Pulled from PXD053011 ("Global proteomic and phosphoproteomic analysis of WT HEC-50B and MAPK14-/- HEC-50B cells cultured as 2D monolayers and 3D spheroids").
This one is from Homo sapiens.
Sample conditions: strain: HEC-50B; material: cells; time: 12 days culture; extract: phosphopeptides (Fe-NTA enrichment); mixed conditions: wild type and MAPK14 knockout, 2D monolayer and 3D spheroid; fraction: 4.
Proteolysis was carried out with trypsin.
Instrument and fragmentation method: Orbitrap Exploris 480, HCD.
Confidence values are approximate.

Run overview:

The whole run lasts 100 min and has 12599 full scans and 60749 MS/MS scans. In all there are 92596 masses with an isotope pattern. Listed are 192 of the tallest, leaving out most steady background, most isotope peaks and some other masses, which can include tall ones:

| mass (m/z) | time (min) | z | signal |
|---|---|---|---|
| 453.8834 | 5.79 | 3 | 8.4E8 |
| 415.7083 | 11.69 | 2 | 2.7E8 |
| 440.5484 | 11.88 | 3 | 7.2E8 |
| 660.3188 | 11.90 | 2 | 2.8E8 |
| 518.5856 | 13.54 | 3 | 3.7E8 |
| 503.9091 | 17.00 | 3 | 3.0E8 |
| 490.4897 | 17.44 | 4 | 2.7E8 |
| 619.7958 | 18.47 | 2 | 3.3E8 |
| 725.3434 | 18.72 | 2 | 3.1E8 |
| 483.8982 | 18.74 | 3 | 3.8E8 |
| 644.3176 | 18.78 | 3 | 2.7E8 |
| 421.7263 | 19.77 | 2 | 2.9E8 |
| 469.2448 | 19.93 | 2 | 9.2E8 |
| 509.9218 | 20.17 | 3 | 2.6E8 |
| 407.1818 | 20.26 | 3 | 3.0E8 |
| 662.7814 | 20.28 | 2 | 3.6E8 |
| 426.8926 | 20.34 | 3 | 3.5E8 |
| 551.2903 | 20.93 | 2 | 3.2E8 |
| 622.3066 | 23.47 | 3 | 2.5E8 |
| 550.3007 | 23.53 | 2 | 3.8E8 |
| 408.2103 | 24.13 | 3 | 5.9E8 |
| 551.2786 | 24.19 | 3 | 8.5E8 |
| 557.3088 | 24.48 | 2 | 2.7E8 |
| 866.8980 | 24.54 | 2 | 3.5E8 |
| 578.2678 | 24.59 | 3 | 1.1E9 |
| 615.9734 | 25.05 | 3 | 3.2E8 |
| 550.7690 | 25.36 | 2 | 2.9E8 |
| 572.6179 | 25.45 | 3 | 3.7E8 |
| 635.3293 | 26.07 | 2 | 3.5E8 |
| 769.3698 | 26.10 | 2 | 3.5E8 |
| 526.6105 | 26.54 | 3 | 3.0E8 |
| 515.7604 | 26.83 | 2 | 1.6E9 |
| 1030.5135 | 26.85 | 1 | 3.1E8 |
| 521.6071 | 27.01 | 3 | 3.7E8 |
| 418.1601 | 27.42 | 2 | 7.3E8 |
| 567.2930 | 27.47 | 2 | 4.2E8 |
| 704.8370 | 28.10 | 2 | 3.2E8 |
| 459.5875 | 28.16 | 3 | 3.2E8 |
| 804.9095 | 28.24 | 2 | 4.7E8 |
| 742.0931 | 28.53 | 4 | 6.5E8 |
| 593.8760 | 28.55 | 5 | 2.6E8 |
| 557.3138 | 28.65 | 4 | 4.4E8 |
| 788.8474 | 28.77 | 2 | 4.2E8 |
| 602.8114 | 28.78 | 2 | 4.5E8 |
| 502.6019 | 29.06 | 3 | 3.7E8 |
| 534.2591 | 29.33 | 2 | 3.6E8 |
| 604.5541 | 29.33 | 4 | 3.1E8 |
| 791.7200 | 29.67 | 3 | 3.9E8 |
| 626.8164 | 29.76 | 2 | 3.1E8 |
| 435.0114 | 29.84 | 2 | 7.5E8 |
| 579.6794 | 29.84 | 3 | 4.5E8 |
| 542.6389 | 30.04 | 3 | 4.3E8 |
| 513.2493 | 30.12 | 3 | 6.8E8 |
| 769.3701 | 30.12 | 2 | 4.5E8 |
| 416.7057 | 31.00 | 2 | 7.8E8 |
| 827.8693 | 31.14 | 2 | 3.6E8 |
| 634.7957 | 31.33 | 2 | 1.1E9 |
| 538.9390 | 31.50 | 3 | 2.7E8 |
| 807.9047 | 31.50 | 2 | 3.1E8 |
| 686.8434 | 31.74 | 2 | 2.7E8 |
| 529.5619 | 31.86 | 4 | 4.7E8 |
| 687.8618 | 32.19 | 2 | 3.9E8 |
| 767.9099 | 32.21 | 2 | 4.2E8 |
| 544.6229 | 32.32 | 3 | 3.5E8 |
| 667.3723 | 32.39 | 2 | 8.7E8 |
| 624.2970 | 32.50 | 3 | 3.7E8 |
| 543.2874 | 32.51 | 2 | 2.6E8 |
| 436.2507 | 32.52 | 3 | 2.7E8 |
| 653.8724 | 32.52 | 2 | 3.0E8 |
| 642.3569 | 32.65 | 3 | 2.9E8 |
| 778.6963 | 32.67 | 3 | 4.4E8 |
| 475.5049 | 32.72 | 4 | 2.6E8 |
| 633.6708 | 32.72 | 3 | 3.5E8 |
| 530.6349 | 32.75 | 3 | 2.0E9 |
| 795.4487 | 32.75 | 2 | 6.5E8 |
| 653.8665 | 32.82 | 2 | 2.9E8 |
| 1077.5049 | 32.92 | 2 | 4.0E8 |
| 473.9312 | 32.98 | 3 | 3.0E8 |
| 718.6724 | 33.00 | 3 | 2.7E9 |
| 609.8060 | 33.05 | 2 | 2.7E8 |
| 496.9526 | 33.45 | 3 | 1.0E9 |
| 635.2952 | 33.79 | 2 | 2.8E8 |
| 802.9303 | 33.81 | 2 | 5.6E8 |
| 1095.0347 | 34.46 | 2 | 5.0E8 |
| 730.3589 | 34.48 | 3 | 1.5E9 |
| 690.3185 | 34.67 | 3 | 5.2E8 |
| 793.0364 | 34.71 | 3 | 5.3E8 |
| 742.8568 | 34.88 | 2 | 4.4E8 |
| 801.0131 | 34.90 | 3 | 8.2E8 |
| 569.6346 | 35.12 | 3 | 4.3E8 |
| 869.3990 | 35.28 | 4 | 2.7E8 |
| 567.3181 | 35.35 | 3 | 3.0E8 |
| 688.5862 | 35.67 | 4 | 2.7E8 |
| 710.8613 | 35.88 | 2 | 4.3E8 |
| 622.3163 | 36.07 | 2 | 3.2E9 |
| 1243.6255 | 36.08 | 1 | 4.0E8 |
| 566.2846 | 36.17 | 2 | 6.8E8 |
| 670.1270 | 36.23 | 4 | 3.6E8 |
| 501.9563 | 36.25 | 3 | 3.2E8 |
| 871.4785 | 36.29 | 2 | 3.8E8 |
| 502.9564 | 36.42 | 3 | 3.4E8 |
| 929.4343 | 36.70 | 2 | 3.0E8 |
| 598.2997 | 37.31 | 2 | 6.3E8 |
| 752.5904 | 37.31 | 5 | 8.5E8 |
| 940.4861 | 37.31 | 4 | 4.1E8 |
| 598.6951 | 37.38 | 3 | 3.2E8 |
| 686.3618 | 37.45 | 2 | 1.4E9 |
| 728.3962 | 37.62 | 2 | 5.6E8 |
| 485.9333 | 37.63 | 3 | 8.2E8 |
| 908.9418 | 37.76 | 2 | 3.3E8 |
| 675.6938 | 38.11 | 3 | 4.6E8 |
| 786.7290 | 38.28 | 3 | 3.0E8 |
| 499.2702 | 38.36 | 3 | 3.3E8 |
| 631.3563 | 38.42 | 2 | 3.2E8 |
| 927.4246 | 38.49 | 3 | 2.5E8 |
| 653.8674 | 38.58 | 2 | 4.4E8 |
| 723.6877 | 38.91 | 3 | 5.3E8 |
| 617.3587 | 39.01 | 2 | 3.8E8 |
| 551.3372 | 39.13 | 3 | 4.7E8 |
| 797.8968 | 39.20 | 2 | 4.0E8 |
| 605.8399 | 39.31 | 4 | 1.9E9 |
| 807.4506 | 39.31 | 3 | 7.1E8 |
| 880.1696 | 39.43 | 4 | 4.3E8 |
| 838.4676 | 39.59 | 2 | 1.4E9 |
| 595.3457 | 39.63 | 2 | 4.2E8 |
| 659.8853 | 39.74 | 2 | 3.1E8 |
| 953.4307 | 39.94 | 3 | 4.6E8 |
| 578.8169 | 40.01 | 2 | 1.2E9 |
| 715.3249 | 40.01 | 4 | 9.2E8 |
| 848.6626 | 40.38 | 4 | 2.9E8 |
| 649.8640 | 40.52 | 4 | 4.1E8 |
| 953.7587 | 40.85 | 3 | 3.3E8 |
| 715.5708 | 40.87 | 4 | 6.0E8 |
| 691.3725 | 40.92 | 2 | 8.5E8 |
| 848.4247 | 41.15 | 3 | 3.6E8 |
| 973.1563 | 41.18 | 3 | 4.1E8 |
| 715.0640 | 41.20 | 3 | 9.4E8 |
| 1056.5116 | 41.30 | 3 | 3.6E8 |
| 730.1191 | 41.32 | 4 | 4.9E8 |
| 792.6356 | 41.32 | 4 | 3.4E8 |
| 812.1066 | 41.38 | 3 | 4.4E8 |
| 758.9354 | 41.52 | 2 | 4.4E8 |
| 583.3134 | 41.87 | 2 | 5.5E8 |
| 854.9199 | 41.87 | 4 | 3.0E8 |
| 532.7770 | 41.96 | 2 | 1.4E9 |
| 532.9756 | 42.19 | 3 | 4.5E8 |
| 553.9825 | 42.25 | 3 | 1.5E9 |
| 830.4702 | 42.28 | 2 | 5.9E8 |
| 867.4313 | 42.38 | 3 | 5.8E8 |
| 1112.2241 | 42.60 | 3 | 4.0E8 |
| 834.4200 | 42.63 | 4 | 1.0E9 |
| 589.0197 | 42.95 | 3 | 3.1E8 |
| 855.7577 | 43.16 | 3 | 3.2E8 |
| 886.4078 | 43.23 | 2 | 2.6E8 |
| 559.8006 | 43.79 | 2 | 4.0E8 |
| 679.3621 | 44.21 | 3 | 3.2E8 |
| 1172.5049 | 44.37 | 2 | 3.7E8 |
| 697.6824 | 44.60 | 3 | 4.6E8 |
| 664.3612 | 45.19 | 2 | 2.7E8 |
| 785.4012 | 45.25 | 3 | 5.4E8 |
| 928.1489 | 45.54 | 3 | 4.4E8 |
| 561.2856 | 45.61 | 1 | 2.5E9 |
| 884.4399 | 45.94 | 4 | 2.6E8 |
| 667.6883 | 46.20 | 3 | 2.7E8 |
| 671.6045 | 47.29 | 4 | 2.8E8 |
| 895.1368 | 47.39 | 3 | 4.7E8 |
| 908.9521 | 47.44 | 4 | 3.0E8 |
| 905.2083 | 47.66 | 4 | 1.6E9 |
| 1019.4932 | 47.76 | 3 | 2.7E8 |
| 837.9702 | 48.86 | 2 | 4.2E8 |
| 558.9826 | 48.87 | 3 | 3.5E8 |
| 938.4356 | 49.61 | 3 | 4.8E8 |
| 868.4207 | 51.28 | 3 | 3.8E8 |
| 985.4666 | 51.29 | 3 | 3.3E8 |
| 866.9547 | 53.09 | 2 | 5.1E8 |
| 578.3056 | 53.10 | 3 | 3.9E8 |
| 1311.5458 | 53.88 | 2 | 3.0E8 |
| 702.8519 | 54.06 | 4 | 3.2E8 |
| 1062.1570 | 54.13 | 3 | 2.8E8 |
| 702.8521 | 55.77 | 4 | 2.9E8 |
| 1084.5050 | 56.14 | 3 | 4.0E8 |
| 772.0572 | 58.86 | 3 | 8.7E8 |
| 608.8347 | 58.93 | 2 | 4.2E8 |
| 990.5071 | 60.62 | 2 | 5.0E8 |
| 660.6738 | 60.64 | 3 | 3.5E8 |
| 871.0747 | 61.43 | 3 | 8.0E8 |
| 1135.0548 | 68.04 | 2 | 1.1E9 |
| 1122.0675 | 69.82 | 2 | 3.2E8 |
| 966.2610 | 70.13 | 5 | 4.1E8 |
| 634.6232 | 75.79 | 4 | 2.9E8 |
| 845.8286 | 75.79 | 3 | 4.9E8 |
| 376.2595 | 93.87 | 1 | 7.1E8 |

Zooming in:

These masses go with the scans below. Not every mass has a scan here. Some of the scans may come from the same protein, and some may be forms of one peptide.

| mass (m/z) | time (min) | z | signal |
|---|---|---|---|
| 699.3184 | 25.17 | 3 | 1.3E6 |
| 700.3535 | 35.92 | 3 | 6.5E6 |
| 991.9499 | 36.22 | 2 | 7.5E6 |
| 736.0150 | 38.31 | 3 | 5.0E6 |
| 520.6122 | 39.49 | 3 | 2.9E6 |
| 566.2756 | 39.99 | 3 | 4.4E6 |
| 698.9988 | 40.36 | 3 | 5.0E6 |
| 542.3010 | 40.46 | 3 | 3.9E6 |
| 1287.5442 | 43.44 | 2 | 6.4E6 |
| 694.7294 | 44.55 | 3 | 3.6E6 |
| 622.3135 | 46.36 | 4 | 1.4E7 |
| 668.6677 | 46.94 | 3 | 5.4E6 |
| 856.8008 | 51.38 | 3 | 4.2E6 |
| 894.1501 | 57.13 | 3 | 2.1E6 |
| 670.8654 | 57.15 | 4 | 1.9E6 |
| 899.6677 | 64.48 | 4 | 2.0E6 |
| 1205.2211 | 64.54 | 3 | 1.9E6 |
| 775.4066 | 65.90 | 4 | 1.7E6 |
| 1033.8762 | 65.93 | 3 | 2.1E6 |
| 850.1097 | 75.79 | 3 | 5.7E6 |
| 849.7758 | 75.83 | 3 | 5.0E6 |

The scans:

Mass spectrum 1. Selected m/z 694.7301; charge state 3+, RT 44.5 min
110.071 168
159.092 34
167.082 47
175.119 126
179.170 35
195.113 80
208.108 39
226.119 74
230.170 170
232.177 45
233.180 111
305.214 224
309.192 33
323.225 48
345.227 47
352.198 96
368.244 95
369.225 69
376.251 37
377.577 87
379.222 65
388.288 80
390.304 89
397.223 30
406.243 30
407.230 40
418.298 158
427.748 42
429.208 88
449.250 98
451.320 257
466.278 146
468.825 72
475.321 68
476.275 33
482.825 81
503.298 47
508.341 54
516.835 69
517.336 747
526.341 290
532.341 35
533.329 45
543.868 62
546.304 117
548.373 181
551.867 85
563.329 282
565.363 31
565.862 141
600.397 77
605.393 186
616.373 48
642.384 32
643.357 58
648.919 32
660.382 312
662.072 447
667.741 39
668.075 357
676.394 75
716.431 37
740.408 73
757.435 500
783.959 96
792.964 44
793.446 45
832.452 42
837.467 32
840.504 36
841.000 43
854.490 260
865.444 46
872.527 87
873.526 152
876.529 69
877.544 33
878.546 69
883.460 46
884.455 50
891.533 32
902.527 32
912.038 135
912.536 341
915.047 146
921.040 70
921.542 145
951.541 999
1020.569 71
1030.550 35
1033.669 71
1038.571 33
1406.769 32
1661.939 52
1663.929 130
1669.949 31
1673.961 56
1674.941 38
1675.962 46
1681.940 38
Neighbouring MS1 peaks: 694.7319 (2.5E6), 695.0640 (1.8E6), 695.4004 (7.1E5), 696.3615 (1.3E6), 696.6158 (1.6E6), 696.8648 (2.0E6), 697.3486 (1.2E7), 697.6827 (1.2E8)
Marked peaks: 175.12 is y1 | 369.23 is y3 | 466.28 is y4 | 563.33 is y5 | 660.38 is y6 | 757.44 is y7 | 379.22 is y7^2+ | 854.49 is y8 | 427.75 is y8^2+ | 951.54 is y9 | 476.28 is y9^2+ | 418.30 is b1 | 475.32 is b2 | 532.34 is b3 | 482.83 is b4^2+ | 352.20 is y3-17 | 449.25 is y4-17 | 546.30 is y5-17 | 643.36 is y6-17 | 740.41 is y7-17 | 837.47 is y8-17 | 1020.57 is y10-98 | 783.96 is y13-98^2+ | 1033.67 is b5-98 | 517.34 is b5-98^2+ | 565.86 is b6-98^2+ | 390.30 is a1 | 662.07 is precursor-98^3+ | 195.11 is int PP | 305.21 is whole tag
Proposed sequence: [TMTpro]-LGGK[TMTpro]S[Phospho]PPPPPPPPR
ID confidence: 0.99
Protein: Sickle tail protein homolog (KIAA1217, Q5T5P2)

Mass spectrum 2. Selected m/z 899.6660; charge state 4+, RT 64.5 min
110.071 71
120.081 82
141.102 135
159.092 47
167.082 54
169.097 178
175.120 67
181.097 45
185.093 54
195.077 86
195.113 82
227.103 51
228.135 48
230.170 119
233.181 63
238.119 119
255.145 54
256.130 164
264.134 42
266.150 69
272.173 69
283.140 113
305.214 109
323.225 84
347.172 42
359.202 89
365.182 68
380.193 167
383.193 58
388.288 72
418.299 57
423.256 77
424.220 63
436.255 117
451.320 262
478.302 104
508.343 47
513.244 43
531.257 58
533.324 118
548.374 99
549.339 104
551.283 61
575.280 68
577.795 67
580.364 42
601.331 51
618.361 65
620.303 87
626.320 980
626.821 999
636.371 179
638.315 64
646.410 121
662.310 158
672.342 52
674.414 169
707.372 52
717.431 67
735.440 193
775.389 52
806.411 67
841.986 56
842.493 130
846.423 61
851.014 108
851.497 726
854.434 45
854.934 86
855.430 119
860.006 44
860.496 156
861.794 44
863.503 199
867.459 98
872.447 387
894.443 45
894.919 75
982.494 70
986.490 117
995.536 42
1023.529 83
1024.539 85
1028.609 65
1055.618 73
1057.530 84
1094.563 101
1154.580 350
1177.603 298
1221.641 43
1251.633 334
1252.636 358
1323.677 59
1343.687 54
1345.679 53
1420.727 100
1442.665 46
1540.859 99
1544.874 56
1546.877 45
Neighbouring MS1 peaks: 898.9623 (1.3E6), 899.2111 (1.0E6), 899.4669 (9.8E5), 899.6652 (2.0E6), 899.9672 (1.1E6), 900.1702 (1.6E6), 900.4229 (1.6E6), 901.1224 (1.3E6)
Marked peaks: 175.12 is y1 | 272.17 is y2 | 359.20 is y3 | 575.28 is y5 | 662.31 is y6 | 775.39 is y7 | 872.45 is y8 | 986.49 is y9 | 1057.53 is y10 | 1154.58 is y11 | 577.80 is y11^2+ | 1251.63 is y12 | 626.32 is y12^2+ | 436.26 is b1 | 549.34 is b2 | 636.37 is b3 | 735.44 is b4 | 863.50 is b5 | 1023.53 is b6 | 1094.56 is b7 | 255.15 is y2-17 | 854.43 is y8-18 | 618.36 is b3-18 | 717.43 is b4-18 | 1177.60 is b8-98 | 995.54 is a6 | 238.12 is int SPA-18 | 256.13 is int SPA | 266.15 is int PAP | 283.14 is int PAN | 380.19 is int PPAN | 383.19 is int PPTS | 424.22 is int PASPA | 551.28 is int PPTSPA | 305.21 is whole tag | 626.82 is y12^2+ iso1 | 1024.54 is b6 iso1 | 1252.64 is y12 iso1
Proposed sequence: [TMTpro]-MLSVQC[Carbamidomethyl]AT[Phospho]PS[Phospho]PPTSPASPAPPANPLSSESPR
ID confidence: 0.25
Other candidates: [TMTpro]-MLSVQC[Carbamidomethyl]AT[Phospho]PSPPTS[Phospho]PASPAPPANPLSSESPR (prob. 0.15); [TMTpro]-MLSVQC[Carbamidomethyl]AT[Phospho]PSPPTSPAS[Phospho]PAPPANPLSSESPR (prob. 0.15); [TMTpro]-MLSVQC[Carbamidomethyl]ATPS[Phospho]PPTS[Phospho]PASPAPPANPLSSESPR (prob. 0.10)
These differ only in where the modification sits.
Protein: Pleckstrin homology domain-containing family A member 6 (PLEKHA6, Q9Y2H5), if the peptide is right

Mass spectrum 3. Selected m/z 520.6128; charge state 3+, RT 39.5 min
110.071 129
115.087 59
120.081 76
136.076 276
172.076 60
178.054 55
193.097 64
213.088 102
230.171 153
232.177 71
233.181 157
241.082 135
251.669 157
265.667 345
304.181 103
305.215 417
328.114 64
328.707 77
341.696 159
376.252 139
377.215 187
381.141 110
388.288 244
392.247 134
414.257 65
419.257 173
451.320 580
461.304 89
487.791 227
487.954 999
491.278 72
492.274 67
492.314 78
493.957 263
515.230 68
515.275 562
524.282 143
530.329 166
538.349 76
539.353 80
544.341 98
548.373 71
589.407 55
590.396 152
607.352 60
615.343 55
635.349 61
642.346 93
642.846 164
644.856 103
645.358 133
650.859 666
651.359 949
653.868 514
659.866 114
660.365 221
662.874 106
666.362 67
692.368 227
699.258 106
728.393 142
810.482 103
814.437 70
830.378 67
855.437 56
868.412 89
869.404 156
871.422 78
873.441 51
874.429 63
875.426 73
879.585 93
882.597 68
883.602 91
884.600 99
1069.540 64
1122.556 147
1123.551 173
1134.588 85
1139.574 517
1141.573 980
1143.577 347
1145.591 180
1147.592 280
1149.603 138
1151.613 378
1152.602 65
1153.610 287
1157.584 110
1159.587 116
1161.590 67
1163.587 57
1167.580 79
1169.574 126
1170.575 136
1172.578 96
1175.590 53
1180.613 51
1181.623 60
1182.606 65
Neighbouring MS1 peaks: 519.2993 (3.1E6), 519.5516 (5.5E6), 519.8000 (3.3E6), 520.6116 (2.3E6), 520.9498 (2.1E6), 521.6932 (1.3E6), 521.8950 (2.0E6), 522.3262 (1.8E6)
Marked peaks: 451.32 is y1 | 414.26 is y4^2+ | 487.79 is y5^2+ | 1141.57 is y6 | 419.26 is b1 | 589.41 is y2-18 | 590.40 is y2-17 | 810.48 is y4-17 | 635.35 is b3-98 | 692.37 is b4-98 | 855.44 is b5-98 | 487.95 is precursor-98^3+ | 120.08 is imm(F) | 136.08 is imm(Y) | 305.22 is whole tag
Proposed sequence: [TMTpro]-NS[Phospho]FGYRK[TMTpro]
ID confidence: 0.95
Protein: La-related protein 4B (LARP4B, Q92615)

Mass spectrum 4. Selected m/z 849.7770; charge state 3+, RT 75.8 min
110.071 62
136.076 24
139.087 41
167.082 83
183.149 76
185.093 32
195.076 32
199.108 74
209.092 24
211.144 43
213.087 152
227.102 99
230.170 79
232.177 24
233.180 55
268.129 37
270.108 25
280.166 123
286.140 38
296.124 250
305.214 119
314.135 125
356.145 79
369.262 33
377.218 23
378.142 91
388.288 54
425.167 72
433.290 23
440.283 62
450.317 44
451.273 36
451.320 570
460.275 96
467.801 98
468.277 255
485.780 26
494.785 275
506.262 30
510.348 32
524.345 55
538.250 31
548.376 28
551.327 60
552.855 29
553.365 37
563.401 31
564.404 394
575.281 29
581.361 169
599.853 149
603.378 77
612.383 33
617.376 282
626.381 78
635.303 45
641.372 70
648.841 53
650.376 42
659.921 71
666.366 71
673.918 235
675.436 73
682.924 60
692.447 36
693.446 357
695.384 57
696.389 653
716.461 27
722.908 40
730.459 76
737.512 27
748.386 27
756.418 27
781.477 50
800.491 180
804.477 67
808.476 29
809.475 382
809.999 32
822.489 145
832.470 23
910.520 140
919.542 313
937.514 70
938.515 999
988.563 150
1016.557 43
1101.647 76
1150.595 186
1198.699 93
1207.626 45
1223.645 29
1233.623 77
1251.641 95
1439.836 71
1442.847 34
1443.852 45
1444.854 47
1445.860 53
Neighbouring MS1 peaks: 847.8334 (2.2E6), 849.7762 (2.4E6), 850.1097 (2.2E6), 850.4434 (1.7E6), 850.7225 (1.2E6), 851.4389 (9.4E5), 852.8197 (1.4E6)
Marked peaks: 451.32 is y1 | 564.40 is y2 | 693.45 is y3 | 822.49 is y4 | 919.54 is y5 | 460.28 is y5^2+ | 648.84 is y8^2+ | 468.28 is b1 | 581.36 is b2 | 696.39 is b3 | 809.48 is b4 | 938.52 is b5 | 1150.60 is b7 | 1251.64 is b8 | 675.44 is y3-18 | 804.48 is y4-18 | 451.27 is y5-18^2+ | 988.56 is y6-98 | 494.79 is y6-98^2+ | 1101.65 is y7-98 | 551.33 is y7-98^2+ | 1198.70 is y8-98 | 599.85 is y8-98^2+ | 650.38 is y9-98^2+ | 756.42 is y11-98^2+ | 1233.62 is b8-18 | 440.28 is a1 | 553.37 is a2 | 781.48 is a4 | 910.52 is a5 | 1223.65 is a8 | 183.15 is int PL-28 | 185.09 is int PD-28 | 199.11 is int TP | 209.09 is int EP-18 | 211.14 is int PL | 213.09 is int PD | 227.10 is int EP | 296.12 is int PDT-18 | 314.14 is int PDT | 356.15 is int PEE | 378.14 is int PLS[Phospho] | 136.08 is imm(Y) | 305.21 is whole tag
Proposed sequence: [TMTpro]-YIDLEPDTPLS[Phospho]PEELK[TMTpro]
ID confidence: 0.99
Protein: Pleckstrin homology domain-containing family A member 6 (PLEKHA6, Q9Y2H5)

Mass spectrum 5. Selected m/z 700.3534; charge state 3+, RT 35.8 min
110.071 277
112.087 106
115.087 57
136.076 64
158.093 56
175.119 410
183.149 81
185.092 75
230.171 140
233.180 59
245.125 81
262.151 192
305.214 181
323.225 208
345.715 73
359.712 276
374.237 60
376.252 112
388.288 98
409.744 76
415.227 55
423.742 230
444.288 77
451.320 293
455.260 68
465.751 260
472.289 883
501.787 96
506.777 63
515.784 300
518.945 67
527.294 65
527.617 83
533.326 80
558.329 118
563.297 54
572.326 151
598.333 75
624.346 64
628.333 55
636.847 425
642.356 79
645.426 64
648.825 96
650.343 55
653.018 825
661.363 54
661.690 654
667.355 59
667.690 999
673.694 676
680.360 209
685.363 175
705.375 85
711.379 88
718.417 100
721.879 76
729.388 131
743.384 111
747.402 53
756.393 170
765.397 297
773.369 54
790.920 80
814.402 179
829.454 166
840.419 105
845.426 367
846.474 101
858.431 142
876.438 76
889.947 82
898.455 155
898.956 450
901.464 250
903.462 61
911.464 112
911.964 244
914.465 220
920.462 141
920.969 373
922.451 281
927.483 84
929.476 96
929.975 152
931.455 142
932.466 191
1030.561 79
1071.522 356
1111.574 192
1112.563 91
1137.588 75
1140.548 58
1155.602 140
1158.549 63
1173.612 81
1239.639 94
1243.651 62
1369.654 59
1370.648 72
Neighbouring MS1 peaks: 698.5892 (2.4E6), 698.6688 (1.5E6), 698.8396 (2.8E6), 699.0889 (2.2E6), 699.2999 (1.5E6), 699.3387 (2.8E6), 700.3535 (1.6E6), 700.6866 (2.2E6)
Marked peaks: 175.12 is y1 | 262.15 is y2 | 472.29 is y4 | 718.42 is b3 | 359.71 is b3^2+ | 846.47 is b4 | 423.74 is b4^2+ | 1030.56 is b6 | 515.78 is b6^2+ | 572.33 is b7^2+ | 636.85 is b8^2+ | 680.36 is b9^2+ | 158.09 is y1-17 | 245.13 is y2-17 | 455.26 is y4-17 | 642.36 is y6-98 | 729.39 is y7-98 | 858.43 is y8-98 | 1155.60 is y11-98 | 829.45 is b4-17 | 415.23 is b4-17^2+ | 506.78 is b6-18^2+ | 628.33 is b8-17^2+ | 721.88 is b10-18^2+ | 765.40 is b11-98^2+ | 667.69 is precursor-98^3+ | 112.09 is imm(R-17) | 305.21 is whole tag
Proposed sequence: [TMTpro]-RQEQPSIESTS[Phospho]PISR
ID confidence: 0.80
Other candidates: [TMTpro]-RQEQPSIEST[Phospho]SPISR (prob. 0.20)
These differ only in where the modification sits.
Protein: Sickle tail protein homolog (KIAA1217, Q5T5P2)

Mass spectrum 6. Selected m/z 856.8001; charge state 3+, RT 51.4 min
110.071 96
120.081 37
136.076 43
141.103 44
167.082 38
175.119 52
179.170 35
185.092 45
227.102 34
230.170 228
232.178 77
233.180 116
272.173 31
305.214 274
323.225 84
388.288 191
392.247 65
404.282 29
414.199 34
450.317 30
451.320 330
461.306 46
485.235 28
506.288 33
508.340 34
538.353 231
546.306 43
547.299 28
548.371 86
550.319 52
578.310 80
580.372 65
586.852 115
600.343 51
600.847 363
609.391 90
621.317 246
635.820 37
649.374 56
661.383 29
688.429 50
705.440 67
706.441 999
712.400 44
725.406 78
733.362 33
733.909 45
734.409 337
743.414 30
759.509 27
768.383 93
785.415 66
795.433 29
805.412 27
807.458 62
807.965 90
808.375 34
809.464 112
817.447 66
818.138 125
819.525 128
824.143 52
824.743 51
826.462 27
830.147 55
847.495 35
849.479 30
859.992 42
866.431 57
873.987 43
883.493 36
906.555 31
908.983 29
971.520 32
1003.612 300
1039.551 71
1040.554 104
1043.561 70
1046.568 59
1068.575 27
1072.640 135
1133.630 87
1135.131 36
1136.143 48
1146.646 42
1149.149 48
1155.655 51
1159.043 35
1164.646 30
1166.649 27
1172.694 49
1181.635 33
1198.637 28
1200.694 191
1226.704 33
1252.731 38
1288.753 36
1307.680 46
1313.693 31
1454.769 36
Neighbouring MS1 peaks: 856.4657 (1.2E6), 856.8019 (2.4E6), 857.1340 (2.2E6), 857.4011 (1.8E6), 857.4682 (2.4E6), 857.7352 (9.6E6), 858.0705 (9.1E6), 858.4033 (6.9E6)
Marked peaks: 451.32 is y1 | 538.35 is y2 | 609.39 is y3 | 706.44 is y4 | 819.53 is y5 | 906.56 is y6 | 1003.61 is y7 | 392.25 is b1 | 506.29 is b3 | 621.32 is b4 | 768.38 is b5 | 1200.69 is b6 | 600.85 is b6^2+ | 649.37 is b7^2+ | 688.43 is y4-18 | 1072.64 is y8-98 | 734.41 is b9-98^2+ | 866.43 is b11-18^2+ | 1172.69 is a6 | 824.14 is precursor-98^3+ | 167.08 is int PS-18 | 185.09 is int PS | 120.08 is imm(F) | 305.21 is whole tag
Proposed sequence: [TMTpro]-SGGDFK[TMTpro]PTS[Phospho]PSLPASK[TMTpro]
ID confidence: 0.95
Protein: Sickle tail protein homolog (KIAA1217, Q5T5P2)

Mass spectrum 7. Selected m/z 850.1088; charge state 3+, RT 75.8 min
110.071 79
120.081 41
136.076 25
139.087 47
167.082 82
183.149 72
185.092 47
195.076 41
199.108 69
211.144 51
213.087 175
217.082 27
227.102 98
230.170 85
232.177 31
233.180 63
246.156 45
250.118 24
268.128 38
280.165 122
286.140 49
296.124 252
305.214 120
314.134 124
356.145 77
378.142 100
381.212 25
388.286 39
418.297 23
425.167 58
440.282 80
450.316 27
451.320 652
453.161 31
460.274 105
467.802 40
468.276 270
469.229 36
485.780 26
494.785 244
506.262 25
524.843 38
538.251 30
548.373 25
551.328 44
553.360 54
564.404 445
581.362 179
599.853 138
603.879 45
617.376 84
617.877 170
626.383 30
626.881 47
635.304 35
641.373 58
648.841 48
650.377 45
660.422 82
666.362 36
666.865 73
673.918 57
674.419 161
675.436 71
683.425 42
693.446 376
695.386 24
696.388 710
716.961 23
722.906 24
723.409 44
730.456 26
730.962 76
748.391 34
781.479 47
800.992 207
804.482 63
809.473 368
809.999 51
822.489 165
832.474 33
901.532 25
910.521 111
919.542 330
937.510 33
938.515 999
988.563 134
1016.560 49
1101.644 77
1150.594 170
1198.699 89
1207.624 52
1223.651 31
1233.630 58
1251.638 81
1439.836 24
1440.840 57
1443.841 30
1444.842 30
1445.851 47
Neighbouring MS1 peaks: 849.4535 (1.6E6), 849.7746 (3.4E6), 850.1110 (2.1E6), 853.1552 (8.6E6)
Marked peaks: 451.32 is y1 | 564.40 is y2 | 693.45 is y3 | 822.49 is y4 | 919.54 is y5 | 460.27 is y5^2+ | 648.84 is y8^2+ | 468.28 is b1 | 581.36 is b2 | 696.39 is b3 | 809.47 is b4 | 938.52 is b5 | 1150.59 is b7 | 1251.64 is b8 | 675.44 is y3-18 | 804.48 is y4-18 | 901.53 is y5-18 | 988.56 is y6-98 | 494.79 is y6-98^2+ | 1101.64 is y7-98 | 551.33 is y7-98^2+ | 1198.70 is y8-98 | 599.85 is y8-98^2+ | 650.38 is y9-98^2+ | 1233.63 is b8-18 | 440.28 is a1 | 781.48 is a4 | 910.52 is a5 | 1223.65 is a8 | 183.15 is int PL-28 | 185.09 is int PD-28 | 199.11 is int TP | 211.14 is int PL | 213.09 is int PD | 217.08 is int DT | 227.10 is int EP | 296.12 is int PDT-18 | 314.13 is int PDT | 356.15 is int PEE | 378.14 is int PLS[Phospho] | 469.23 is int PEEL | 136.08 is imm(Y) | 305.21 is whole tag
Proposed sequence: [TMTpro]-YIDLEPDTPLS[Phospho]PEELK[TMTpro] as its M+1 isotope
ID confidence: 0.99
Protein: Pleckstrin homology domain-containing family A member 6 (PLEKHA6, Q9Y2H5)

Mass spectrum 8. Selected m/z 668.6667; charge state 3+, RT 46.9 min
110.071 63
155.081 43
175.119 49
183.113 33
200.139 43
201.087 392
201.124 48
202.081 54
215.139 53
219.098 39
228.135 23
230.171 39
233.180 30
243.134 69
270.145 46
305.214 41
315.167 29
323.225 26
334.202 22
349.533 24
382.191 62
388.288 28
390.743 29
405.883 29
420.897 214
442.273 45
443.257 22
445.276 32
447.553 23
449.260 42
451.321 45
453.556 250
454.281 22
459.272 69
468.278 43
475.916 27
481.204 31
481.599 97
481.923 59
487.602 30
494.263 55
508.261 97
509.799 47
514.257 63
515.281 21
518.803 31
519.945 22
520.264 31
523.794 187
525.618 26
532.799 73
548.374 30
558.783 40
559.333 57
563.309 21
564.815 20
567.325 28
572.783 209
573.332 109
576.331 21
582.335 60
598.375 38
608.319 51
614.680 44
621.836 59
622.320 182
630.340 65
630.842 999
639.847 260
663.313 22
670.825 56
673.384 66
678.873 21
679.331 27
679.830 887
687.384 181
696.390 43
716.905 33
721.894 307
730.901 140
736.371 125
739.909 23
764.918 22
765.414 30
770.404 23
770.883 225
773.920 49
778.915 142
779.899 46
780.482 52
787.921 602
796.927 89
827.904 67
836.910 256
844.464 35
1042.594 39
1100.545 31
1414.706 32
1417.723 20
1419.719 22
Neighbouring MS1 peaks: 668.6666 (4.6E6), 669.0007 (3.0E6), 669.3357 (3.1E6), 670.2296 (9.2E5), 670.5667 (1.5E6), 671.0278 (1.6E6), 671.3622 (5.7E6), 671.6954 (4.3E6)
Marked peaks: 219.10 is y2 | 442.27 is b1 | 598.38 is b2 | 508.26 is b5^2+ | 572.78 is b6^2+ | 622.32 is b7^2+ | 679.83 is b8^2+ | 736.37 is b9^2+ | 836.91 is b11^2+ | 201.09 is y2-18 | 334.20 is b3-98^2+ | 780.48 is b4-98 | 390.74 is b4-98^2+ | 459.27 is b5-98^2+ | 523.79 is b6-98^2+ | 573.33 is b7-98^2+ | 630.84 is b8-98^2+ | 670.83 is b8-18^2+ | 687.38 is b9-98^2+ | 730.90 is b10-98^2+ | 770.88 is b10-18^2+ | 787.92 is b11-98^2+ | 827.90 is b11-18^2+ | 844.46 is b12-98^2+ | 183.11 is int IS-18 | 200.14 is int NL-28 | 201.12 is int IS | 202.08 is int SN | 215.14 is int LE-28 | 228.14 is int NL | 243.13 is int LE | 315.17 is int ISN | 481.20 is int HEVD | 110.07 is imm(H) | 305.21 is whole tag
Proposed sequence: [TMTpro]-HRS[Phospho]IHEVDISNLEA
ID confidence: 0.99
Protein: Pleckstrin homology domain-containing family A member 6 (PLEKHA6, Q9Y2H5)

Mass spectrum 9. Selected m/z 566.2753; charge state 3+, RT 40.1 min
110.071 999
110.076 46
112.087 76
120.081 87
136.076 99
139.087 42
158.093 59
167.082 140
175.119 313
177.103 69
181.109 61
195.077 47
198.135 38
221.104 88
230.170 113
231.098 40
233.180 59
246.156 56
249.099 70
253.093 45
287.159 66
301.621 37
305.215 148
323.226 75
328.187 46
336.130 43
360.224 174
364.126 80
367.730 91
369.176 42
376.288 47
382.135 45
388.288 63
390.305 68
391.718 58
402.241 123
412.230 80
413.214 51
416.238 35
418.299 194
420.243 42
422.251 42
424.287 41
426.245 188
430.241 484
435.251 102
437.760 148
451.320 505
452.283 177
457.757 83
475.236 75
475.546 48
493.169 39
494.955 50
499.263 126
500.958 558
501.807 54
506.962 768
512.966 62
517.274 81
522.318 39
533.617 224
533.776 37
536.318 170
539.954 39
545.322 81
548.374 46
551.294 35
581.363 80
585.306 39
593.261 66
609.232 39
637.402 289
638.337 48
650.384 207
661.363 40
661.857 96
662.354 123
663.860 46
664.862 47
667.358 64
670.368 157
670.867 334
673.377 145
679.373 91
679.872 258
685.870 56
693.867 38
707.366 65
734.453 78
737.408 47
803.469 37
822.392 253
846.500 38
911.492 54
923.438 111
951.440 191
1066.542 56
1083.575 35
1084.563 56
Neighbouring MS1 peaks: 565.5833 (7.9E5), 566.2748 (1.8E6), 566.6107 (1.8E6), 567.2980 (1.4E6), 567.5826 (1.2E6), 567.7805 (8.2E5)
Marked peaks: 175.12 is y1 | 246.16 is y2 | 430.24 is y4 | 475.24 is y8^2+ | 418.30 is b1 | 581.36 is b2 | 158.09 is y1-17 | 412.23 is y4-18 | 413.21 is y4-17 | 499.26 is y5-98 | 328.19 is y6-98^2+ | 426.25 is y8-98^2+ | 650.38 is b3-98 | 846.50 is b5-98 | 501.81 is b6-98^2+ | 585.31 is b7-98^2+ | 390.31 is a1 | 533.62 is precursor-98^3+ | 364.13 is int S[Phospho]PV | 112.09 is imm(R-17) | 136.08 is imm(Y) | 305.22 is whole tag
Proposed sequence: [TMTpro]-IYS[Phospho]PVRS[Phospho]PSAR
ID confidence: 0.99
Protein: Pleckstrin homology domain-containing family A member 6 (PLEKHA6, Q9Y2H5)

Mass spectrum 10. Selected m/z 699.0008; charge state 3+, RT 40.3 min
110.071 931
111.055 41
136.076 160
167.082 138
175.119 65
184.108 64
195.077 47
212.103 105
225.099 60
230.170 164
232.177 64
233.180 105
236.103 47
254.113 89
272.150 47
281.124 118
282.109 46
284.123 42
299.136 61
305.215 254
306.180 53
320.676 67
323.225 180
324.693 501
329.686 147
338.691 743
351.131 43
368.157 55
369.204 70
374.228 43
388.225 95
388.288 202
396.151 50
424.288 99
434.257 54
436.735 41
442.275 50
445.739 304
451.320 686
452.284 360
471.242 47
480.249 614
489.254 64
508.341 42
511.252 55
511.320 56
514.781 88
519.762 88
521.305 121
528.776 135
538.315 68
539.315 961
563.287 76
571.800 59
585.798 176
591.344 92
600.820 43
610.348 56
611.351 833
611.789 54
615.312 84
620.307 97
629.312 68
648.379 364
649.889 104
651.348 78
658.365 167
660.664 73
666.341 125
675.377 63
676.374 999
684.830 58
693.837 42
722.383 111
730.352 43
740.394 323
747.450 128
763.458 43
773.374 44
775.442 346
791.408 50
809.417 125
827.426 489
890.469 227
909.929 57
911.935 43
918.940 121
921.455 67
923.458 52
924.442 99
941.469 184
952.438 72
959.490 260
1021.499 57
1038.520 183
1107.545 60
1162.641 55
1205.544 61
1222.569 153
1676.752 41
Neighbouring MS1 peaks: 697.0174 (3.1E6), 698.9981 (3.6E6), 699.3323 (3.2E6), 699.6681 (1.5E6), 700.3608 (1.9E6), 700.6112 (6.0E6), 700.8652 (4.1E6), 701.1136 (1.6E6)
Marked peaks: 451.32 is y1 | 611.35 is y2 | 306.18 is y2^2+ | 740.39 is y3 | 827.43 is y4 | 941.47 is y5 | 471.24 is y5^2+ | 1038.52 is y6 | 519.76 is y6^2+ | 452.28 is b1 | 539.32 is b2 | 676.37 is b3 | 338.69 is b3^2+ | 775.44 is b4 | 388.23 is b4^2+ | 890.47 is b5 | 445.74 is b5^2+ | 722.38 is y3-18 | 809.42 is y4-18 | 923.46 is y5-18 | 924.44 is y5-17 | 1021.50 is y6-17 | 511.25 is y6-17^2+ | 1107.55 is y7-98 | 1222.57 is y8-98 | 611.79 is y8-98^2+ | 773.37 is y11-98^2+ | 521.31 is b2-18 | 658.37 is b3-18 | 329.69 is b3-18^2+ | 436.74 is b5-18^2+ | 959.49 is b6-98 | 480.25 is b6-98^2+ | 528.78 is b7-98^2+ | 585.80 is b8-98^2+ | 629.31 is b9-98^2+ | 693.84 is b10-98^2+ | 424.29 is a1 | 511.32 is a2 | 648.38 is a3 | 747.45 is a4 | 666.34 is precursor-98^3+ | 184.11 is int PN-28 | 212.10 is int PN | 225.10 is int SH | 281.12 is int PNS-18 | 299.14 is int PNS | 110.07 is imm(H) | 305.22 is whole tag
Proposed sequence: [TMTpro]-FSHVDS[Phospho]PNSEC[Carbamidomethyl]K[TMTpro]
ID confidence: 0.99
Protein: Sickle tail protein homolog (KIAA1217, Q5T5P2)

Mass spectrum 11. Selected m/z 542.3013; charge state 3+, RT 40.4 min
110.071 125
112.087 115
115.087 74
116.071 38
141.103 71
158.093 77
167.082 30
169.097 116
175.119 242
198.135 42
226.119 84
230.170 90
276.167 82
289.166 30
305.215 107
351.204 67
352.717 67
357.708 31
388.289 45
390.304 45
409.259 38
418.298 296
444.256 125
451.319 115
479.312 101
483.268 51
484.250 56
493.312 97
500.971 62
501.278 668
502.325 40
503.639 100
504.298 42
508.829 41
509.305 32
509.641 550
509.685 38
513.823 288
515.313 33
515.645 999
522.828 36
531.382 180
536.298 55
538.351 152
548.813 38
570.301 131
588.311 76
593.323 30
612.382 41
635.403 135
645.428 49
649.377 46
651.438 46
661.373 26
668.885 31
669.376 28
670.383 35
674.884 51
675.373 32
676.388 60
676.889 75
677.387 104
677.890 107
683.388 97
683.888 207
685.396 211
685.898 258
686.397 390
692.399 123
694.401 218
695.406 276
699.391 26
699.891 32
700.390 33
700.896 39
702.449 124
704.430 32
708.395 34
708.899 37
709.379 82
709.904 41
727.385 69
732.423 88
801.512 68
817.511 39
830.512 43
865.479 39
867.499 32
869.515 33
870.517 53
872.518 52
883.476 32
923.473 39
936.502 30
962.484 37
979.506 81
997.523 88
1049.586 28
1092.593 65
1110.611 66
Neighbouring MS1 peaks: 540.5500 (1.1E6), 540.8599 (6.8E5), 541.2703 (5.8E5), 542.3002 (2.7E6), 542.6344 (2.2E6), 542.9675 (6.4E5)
Marked peaks: 175.12 is y1 | 276.17 is y2 | 501.28 is y4 | 418.30 is b1 | 531.38 is b2 | 645.43 is b3 | 702.45 is b4 | 801.51 is b5 | 479.31 is b6^2+ | 675.37 is b9^2+ | 158.09 is y1-17 | 483.27 is y4-18 | 484.25 is y4-17 | 570.30 is y5-98 | 513.82 is b7-98^2+ | 390.30 is a1 | 509.64 is precursor-98^3+ | 536.30 is precursor-18^3+ | 112.09 is imm(R-17) | 305.22 is whole tag
Proposed sequence: [TMTpro]-LINGVRS[Phospho]PQTR
ID confidence: 0.99
Protein: La-related protein 4B (LARP4B, Q92615)

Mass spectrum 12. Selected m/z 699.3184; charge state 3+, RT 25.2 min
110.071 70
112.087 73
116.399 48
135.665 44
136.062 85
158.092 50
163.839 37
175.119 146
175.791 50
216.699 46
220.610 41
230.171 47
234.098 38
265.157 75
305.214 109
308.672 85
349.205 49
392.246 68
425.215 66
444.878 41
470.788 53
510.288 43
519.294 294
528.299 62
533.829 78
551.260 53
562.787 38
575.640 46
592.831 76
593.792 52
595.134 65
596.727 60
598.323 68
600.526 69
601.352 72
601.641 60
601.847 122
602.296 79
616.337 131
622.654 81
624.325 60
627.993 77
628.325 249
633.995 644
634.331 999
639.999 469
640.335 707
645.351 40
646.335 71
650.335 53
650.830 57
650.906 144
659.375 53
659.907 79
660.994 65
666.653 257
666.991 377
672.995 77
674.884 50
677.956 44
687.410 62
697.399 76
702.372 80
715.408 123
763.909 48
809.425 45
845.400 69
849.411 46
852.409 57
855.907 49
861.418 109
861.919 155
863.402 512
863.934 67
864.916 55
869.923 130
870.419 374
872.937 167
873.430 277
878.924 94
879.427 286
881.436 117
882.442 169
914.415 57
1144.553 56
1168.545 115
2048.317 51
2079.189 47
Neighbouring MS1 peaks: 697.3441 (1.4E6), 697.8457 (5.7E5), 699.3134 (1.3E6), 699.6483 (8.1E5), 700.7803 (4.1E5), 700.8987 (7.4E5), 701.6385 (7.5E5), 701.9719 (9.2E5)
Marked peaks: 175.12 is y1 | 425.22 is y3 | 392.25 is b1 | 265.16 is b2^2+ | 616.34 is b3 | 308.67 is b3^2+ | 715.41 is b4 | 158.09 is y1-17 | 551.26 is y5-98 | 863.40 is y8-98 | 598.32 is b3-18 | 697.40 is b4-18 | 349.21 is b4-18^2+ | 519.29 is b7-98^2+ | 687.41 is a4 | 666.65 is precursor-98^3+ | 110.07 is imm(H) | 112.09 is imm(R-17) | 305.21 is whole tag | 666.99 is precursor-98^3+ iso1
Proposed sequence: [TMTpro]-SHSVPRS[Phospho]PSQGS[Phospho]YSR
ID confidence: 0.75
Other candidates: [TMTpro]-SHSVPRS[Phospho]PS[Phospho]QGSYSR (prob. 0.10)
These differ only in where the modification sits.
Protein: Pleckstrin homology domain-containing family A member 6 (PLEKHA6, Q9Y2H5)

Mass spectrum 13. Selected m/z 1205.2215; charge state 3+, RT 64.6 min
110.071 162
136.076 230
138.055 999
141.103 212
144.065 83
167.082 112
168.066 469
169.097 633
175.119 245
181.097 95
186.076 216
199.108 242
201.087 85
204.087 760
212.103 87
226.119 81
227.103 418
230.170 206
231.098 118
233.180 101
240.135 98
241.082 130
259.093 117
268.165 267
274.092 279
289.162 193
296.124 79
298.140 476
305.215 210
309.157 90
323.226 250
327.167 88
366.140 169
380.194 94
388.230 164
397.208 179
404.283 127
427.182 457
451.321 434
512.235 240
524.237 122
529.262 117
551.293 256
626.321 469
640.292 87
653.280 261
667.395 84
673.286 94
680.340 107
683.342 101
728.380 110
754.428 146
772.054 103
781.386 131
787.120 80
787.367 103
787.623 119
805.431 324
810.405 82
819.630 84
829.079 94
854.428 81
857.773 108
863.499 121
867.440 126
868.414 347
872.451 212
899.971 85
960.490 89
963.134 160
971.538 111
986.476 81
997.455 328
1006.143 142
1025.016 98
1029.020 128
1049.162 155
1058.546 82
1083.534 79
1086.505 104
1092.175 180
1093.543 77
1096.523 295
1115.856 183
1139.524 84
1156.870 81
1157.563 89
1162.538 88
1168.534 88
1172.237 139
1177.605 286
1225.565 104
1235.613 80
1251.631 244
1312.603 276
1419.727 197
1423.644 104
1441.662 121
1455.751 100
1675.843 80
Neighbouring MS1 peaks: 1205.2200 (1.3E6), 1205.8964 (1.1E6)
Marked peaks: 175.12 is y1 | 872.45 is y8 | 986.48 is y9 | 529.26 is y10^2+ | 1251.63 is y12 | 626.32 is y12^2+ | 1419.73 is y14 | 1029.02 is y21^2+ | 854.43 is y8-18 | 1093.54 is b7-17 | 305.22 is whole tag
Proposed sequence: [TMTpro]-M[Oxidation]LSVQC[Carbamidomethyl]AT[Phospho]PS[Phospho]PPTSPASPAPPANPLSSESPR as its M+2 isotope
ID confidence: 0.25
Other candidates: [TMTpro]-M[Oxidation]LS[Phospho]VQC[Carbamidomethyl]AT[Phospho]PSPPTSPASPAPPANPLSSESPR as its M+2 isotope (prob. 0.15); [TMTpro]-M[Oxidation]LS[Phospho]VQC[Carbamidomethyl]ATPS[Phospho]PPTSPASPAPPANPLSSESPR as its M+2 isotope (prob. 0.05)
These differ only in where the modification sits.
Protein: Pleckstrin homology domain-containing family A member 6 (PLEKHA6, Q9Y2H5), if the peptide is right

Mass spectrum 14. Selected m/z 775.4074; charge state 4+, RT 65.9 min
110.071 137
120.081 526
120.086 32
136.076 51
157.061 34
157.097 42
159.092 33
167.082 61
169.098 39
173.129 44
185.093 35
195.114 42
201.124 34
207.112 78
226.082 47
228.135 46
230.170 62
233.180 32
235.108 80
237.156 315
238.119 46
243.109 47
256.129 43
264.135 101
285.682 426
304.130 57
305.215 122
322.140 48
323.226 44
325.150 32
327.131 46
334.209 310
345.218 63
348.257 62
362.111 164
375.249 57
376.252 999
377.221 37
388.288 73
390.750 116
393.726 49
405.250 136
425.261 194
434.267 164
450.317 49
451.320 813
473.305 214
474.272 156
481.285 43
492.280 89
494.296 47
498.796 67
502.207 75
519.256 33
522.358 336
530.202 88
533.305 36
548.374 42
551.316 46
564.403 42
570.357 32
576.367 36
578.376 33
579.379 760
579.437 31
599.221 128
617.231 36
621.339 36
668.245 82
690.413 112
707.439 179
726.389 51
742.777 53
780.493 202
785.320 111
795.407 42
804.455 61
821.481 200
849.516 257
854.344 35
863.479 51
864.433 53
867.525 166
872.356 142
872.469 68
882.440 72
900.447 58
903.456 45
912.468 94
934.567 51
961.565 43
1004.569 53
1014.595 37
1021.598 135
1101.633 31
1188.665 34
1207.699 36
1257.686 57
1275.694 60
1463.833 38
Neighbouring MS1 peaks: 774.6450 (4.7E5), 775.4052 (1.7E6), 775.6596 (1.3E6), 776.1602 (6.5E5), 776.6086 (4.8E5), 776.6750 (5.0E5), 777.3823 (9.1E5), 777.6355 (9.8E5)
Marked peaks: 451.32 is y1 | 522.36 is y2 | 579.38 is y3 | 707.44 is y4 | 821.48 is y5 | 934.57 is y6 | 1021.60 is y7 | 1207.70 is y9 | 912.47 is y15^2+ | 376.25 is b1 | 473.31 is b2 | 570.36 is b3 | 780.49 is b5 | 867.53 is b6 | 1014.60 is b7 | 1101.63 is b8 | 1188.67 is b9 | 1275.69 is b10 | 690.41 is y4-17 | 804.46 is y5-17 | 1004.57 is y7-17 | 863.48 is y15-98^2+ | 903.46 is y15-18^2+ | 849.52 is b6-18 | 1257.69 is b10-18 | 348.26 is a1 | 157.10 is int SP-28 | 167.08 is int SP-18 | 169.10 is int PA | 173.13 is int LS-28 | 185.09 is int SP | 195.11 is int PP | 201.12 is int LS | 207.11 is int SF-28 | 228.14 is int LN | 235.11 is int SF | 238.12 is int PAS-18 | 243.11 is int NQ | 256.13 is int PAS | 304.13 is int SFS-18 | 322.14 is int SFS | 362.11 is int PPS[Phospho] | 405.25 is int PPPL | 492.28 is int PPPLS | 530.20 is int PPS[Phospho]PA | 617.23 is int PPS[Phospho]PAS | 120.08 is imm(F) | 305.22 is whole tag
Proposed sequence: [TMTpro]-APPPLSFSSSPPS[Phospho]PASSVSLNQGAK[TMTpro]
ID confidence: 0.80
Other candidates: [TMTpro]-APPPLSFSSSPPSPAS[Phospho]SVSLNQGAK[TMTpro] (prob. 0.15)
These differ only in where the modification sits.
Protein: Sickle tail protein homolog (KIAA1217, Q5T5P2)

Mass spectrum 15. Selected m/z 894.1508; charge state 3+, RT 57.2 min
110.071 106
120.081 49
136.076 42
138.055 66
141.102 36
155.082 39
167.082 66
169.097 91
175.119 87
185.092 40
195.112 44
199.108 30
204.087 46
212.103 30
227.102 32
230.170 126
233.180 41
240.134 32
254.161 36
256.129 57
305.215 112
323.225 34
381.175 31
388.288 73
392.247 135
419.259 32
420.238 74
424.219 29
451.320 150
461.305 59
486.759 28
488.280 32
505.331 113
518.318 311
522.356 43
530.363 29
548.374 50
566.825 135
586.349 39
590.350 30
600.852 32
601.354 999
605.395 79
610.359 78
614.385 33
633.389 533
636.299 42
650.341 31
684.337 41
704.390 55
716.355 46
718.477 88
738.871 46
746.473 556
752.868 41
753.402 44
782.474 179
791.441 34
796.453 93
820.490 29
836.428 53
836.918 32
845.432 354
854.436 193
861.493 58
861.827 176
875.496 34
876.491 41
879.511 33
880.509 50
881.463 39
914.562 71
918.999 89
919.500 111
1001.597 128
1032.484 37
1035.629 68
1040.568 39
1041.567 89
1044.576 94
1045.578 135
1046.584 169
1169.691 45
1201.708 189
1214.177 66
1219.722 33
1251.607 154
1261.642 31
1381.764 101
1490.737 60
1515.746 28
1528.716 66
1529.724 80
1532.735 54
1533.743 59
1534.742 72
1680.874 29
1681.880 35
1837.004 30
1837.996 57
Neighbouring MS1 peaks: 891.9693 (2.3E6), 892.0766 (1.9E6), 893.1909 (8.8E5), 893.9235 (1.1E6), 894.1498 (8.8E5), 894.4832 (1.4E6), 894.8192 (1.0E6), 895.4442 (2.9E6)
Marked peaks: 451.32 is y1 | 614.39 is y2 | 782.47 is y4 | 1035.63 is y6 | 518.32 is y6^2+ | 650.34 is y8^2+ | 392.25 is b1 | 505.33 is b2 | 633.39 is b3 | 746.47 is b4 | 914.56 is b6 | 1001.60 is b7 | 1169.69 is b9 | 1381.76 is b11 | 1201.71 is y8-98 | 601.35 is y8-98^2+ | 791.44 is y12-98^2+ | 1837.00 is y15-98 | 919.00 is y15-98^2+ | 605.40 is a3 | 718.48 is a4 | 861.49 is precursor-98^3+ | 141.10 is int PA-28 | 167.08 is int SP-18 | 169.10 is int PA | 185.09 is int SP | 254.16 is int PR | 256.13 is int PAS | 381.18 is int PAPD | 424.22 is int PASPA | 136.08 is imm(Y) | 305.22 is whole tag | 919.50 is y15-98^2+ iso1 | 1838.00 is y15-98 iso1
Proposed sequence: [TMTpro]-SLQLPASPAPDPS[Phospho]PRPAYK[TMTpro]
ID confidence: 0.99
Protein: Pleckstrin homology domain-containing family A member 6 (PLEKHA6, Q9Y2H5)

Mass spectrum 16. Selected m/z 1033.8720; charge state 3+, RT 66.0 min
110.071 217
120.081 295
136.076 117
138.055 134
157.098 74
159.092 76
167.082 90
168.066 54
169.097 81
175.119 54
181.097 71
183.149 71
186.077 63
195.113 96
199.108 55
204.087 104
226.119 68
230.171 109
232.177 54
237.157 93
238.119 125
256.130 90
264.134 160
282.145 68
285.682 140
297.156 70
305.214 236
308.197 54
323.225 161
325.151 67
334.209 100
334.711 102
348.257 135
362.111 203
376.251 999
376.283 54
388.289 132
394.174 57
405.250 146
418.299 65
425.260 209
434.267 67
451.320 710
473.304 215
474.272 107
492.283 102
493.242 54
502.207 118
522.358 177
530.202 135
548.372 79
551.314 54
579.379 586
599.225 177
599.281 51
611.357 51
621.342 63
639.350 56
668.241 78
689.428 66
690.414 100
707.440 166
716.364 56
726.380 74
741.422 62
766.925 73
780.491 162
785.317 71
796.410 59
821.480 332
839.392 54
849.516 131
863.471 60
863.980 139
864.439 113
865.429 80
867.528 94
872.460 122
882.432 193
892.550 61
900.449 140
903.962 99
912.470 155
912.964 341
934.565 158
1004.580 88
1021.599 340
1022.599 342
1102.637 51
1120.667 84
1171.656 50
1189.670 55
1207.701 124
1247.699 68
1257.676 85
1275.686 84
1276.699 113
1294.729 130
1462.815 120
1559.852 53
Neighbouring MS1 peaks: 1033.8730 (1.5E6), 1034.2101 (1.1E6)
Marked peaks: 451.32 is y1 | 522.36 is y2 | 579.38 is y3 | 707.44 is y4 | 821.48 is y5 | 934.57 is y6 | 1021.60 is y7 | 1120.67 is y8 | 1207.70 is y9 | 1294.73 is y10 | 1462.82 is y12 | 912.47 is y15^2+ | 376.25 is b1 | 473.30 is b2 | 780.49 is b5 | 867.53 is b6 | 1275.69 is b10 | 689.43 is y4-18 | 690.41 is y4-17 | 1004.58 is y7-17 | 1189.67 is y9-18 | 639.35 is y10-17^2+ | 863.47 is y15-98^2+ | 903.96 is y15-17^2+ | 849.52 is b6-18 | 1257.68 is b10-18 | 348.26 is a1 | 1247.70 is a10 | 169.10 is int PA | 195.11 is int PP | 238.12 is int PAS-18 | 256.13 is int PAS | 264.13 is int SPP-18 | 282.15 is int SPP | 308.20 is int PPL | 362.11 is int PPS[Phospho] | 405.25 is int PPPL | 492.28 is int PPPLS | 530.20 is int PPS[Phospho]PA | 120.08 is imm(F) | 305.21 is whole tag | 863.98 is y15-98^2+ iso1 | 912.96 is y15^2+ iso1 | 1022.60 is y7 iso1 | 1276.70 is b10 iso1
Proposed sequence: [TMTpro]-APPPLSFSSSPPS[Phospho]PASSVSLNQGAK[TMTpro] as its M+1 isotope
ID confidence: 0.90
Protein: Sickle tail protein homolog (KIAA1217, Q5T5P2)

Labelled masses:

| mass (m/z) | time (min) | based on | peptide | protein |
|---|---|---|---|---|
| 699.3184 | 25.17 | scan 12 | [TMTpro]-SHSVPRS[Phospho]PSQGS[Phospho]YSR (site uncertain) | PLEKHA6 |
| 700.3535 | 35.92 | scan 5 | [TMTpro]-RQEQPSIESTS[Phospho]PISR (site uncertain) | KIAA1217 |
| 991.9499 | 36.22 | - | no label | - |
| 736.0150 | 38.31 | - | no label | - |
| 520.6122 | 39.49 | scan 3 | [TMTpro]-NS[Phospho]FGYRK[TMTpro] | LARP4B |
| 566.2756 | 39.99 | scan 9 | [TMTpro]-IYS[Phospho]PVRS[Phospho]PSAR | PLEKHA6 |
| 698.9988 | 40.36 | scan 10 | [TMTpro]-FSHVDS[Phospho]PNSEC[Carbamidomethyl]K[TMTpro] | KIAA1217 |
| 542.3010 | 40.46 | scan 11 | [TMTpro]-LINGVRS[Phospho]PQTR | LARP4B |
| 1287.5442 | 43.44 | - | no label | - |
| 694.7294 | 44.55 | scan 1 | [TMTpro]-LGGK[TMTpro]S[Phospho]PPPPPPPPR | KIAA1217 |
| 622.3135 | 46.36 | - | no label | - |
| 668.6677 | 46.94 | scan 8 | [TMTpro]-HRS[Phospho]IHEVDISNLEA | PLEKHA6 |
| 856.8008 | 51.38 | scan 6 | [TMTpro]-SGGDFK[TMTpro]PTS[Phospho]PSLPASK[TMTpro] | KIAA1217 |
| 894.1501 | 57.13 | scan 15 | [TMTpro]-SLQLPASPAPDPS[Phospho]PRPAYK[TMTpro] | PLEKHA6 |
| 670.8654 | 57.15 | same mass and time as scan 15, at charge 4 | [TMTpro]-SLQLPASPAPDPS[Phospho]PRPAYK[TMTpro] | PLEKHA6 |
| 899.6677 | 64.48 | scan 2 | [TMTpro]-MLSVQC[Carbamidomethyl]AT[Phospho]PS[Phospho]PPTSPASPAPPANPLSSESPR (only a guess) | PLEKHA6, if the peptide is right |
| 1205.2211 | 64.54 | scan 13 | [TMTpro]-M[Oxidation]LSVQC[Carbamidomethyl]AT[Phospho]PS[Phospho]PPTSPASPAPPANPLSSESPR as its M+2 isotope (only a guess) | PLEKHA6, if the peptide is right |
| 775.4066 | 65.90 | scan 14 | [TMTpro]-APPPLSFSSSPPS[Phospho]PASSVSLNQGAK[TMTpro] (site uncertain) | KIAA1217 |
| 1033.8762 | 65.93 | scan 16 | [TMTpro]-APPPLSFSSSPPS[Phospho]PASSVSLNQGAK[TMTpro] as its M+1 isotope | KIAA1217 |
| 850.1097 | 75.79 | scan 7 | [TMTpro]-YIDLEPDTPLS[Phospho]PEELK[TMTpro] as its M+1 isotope | PLEKHA6 |
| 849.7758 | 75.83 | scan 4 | [TMTpro]-YIDLEPDTPLS[Phospho]PEELK[TMTpro] | PLEKHA6 |

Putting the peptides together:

- Scans 1, 5, 6, 10, 14 and 16: 5 peptides of Sickle tail protein homolog (KIAA1217, Q5T5P2). These scans cover residues 1040-1053, 1546-1557, 1640-1654, 1786-1801 and 1887-1911 of its 1943 residues.
- Scans 3 and 11: 2 peptides of La-related protein 4B (LARP4B, Q92615). These scans cover residues 445-455 and 497-503 of its 738 residues.
- Scans 4, 7, 8, 9, 12 and 15: 5 peptides of Pleckstrin homology domain-containing family A member 6 (PLEKHA6, Q9Y2H5). These scans cover residues 453-467, 470-480, 842-860, 865-878 and 930-945 of its 1048 residues. Scans 2 and 13 may belong here too.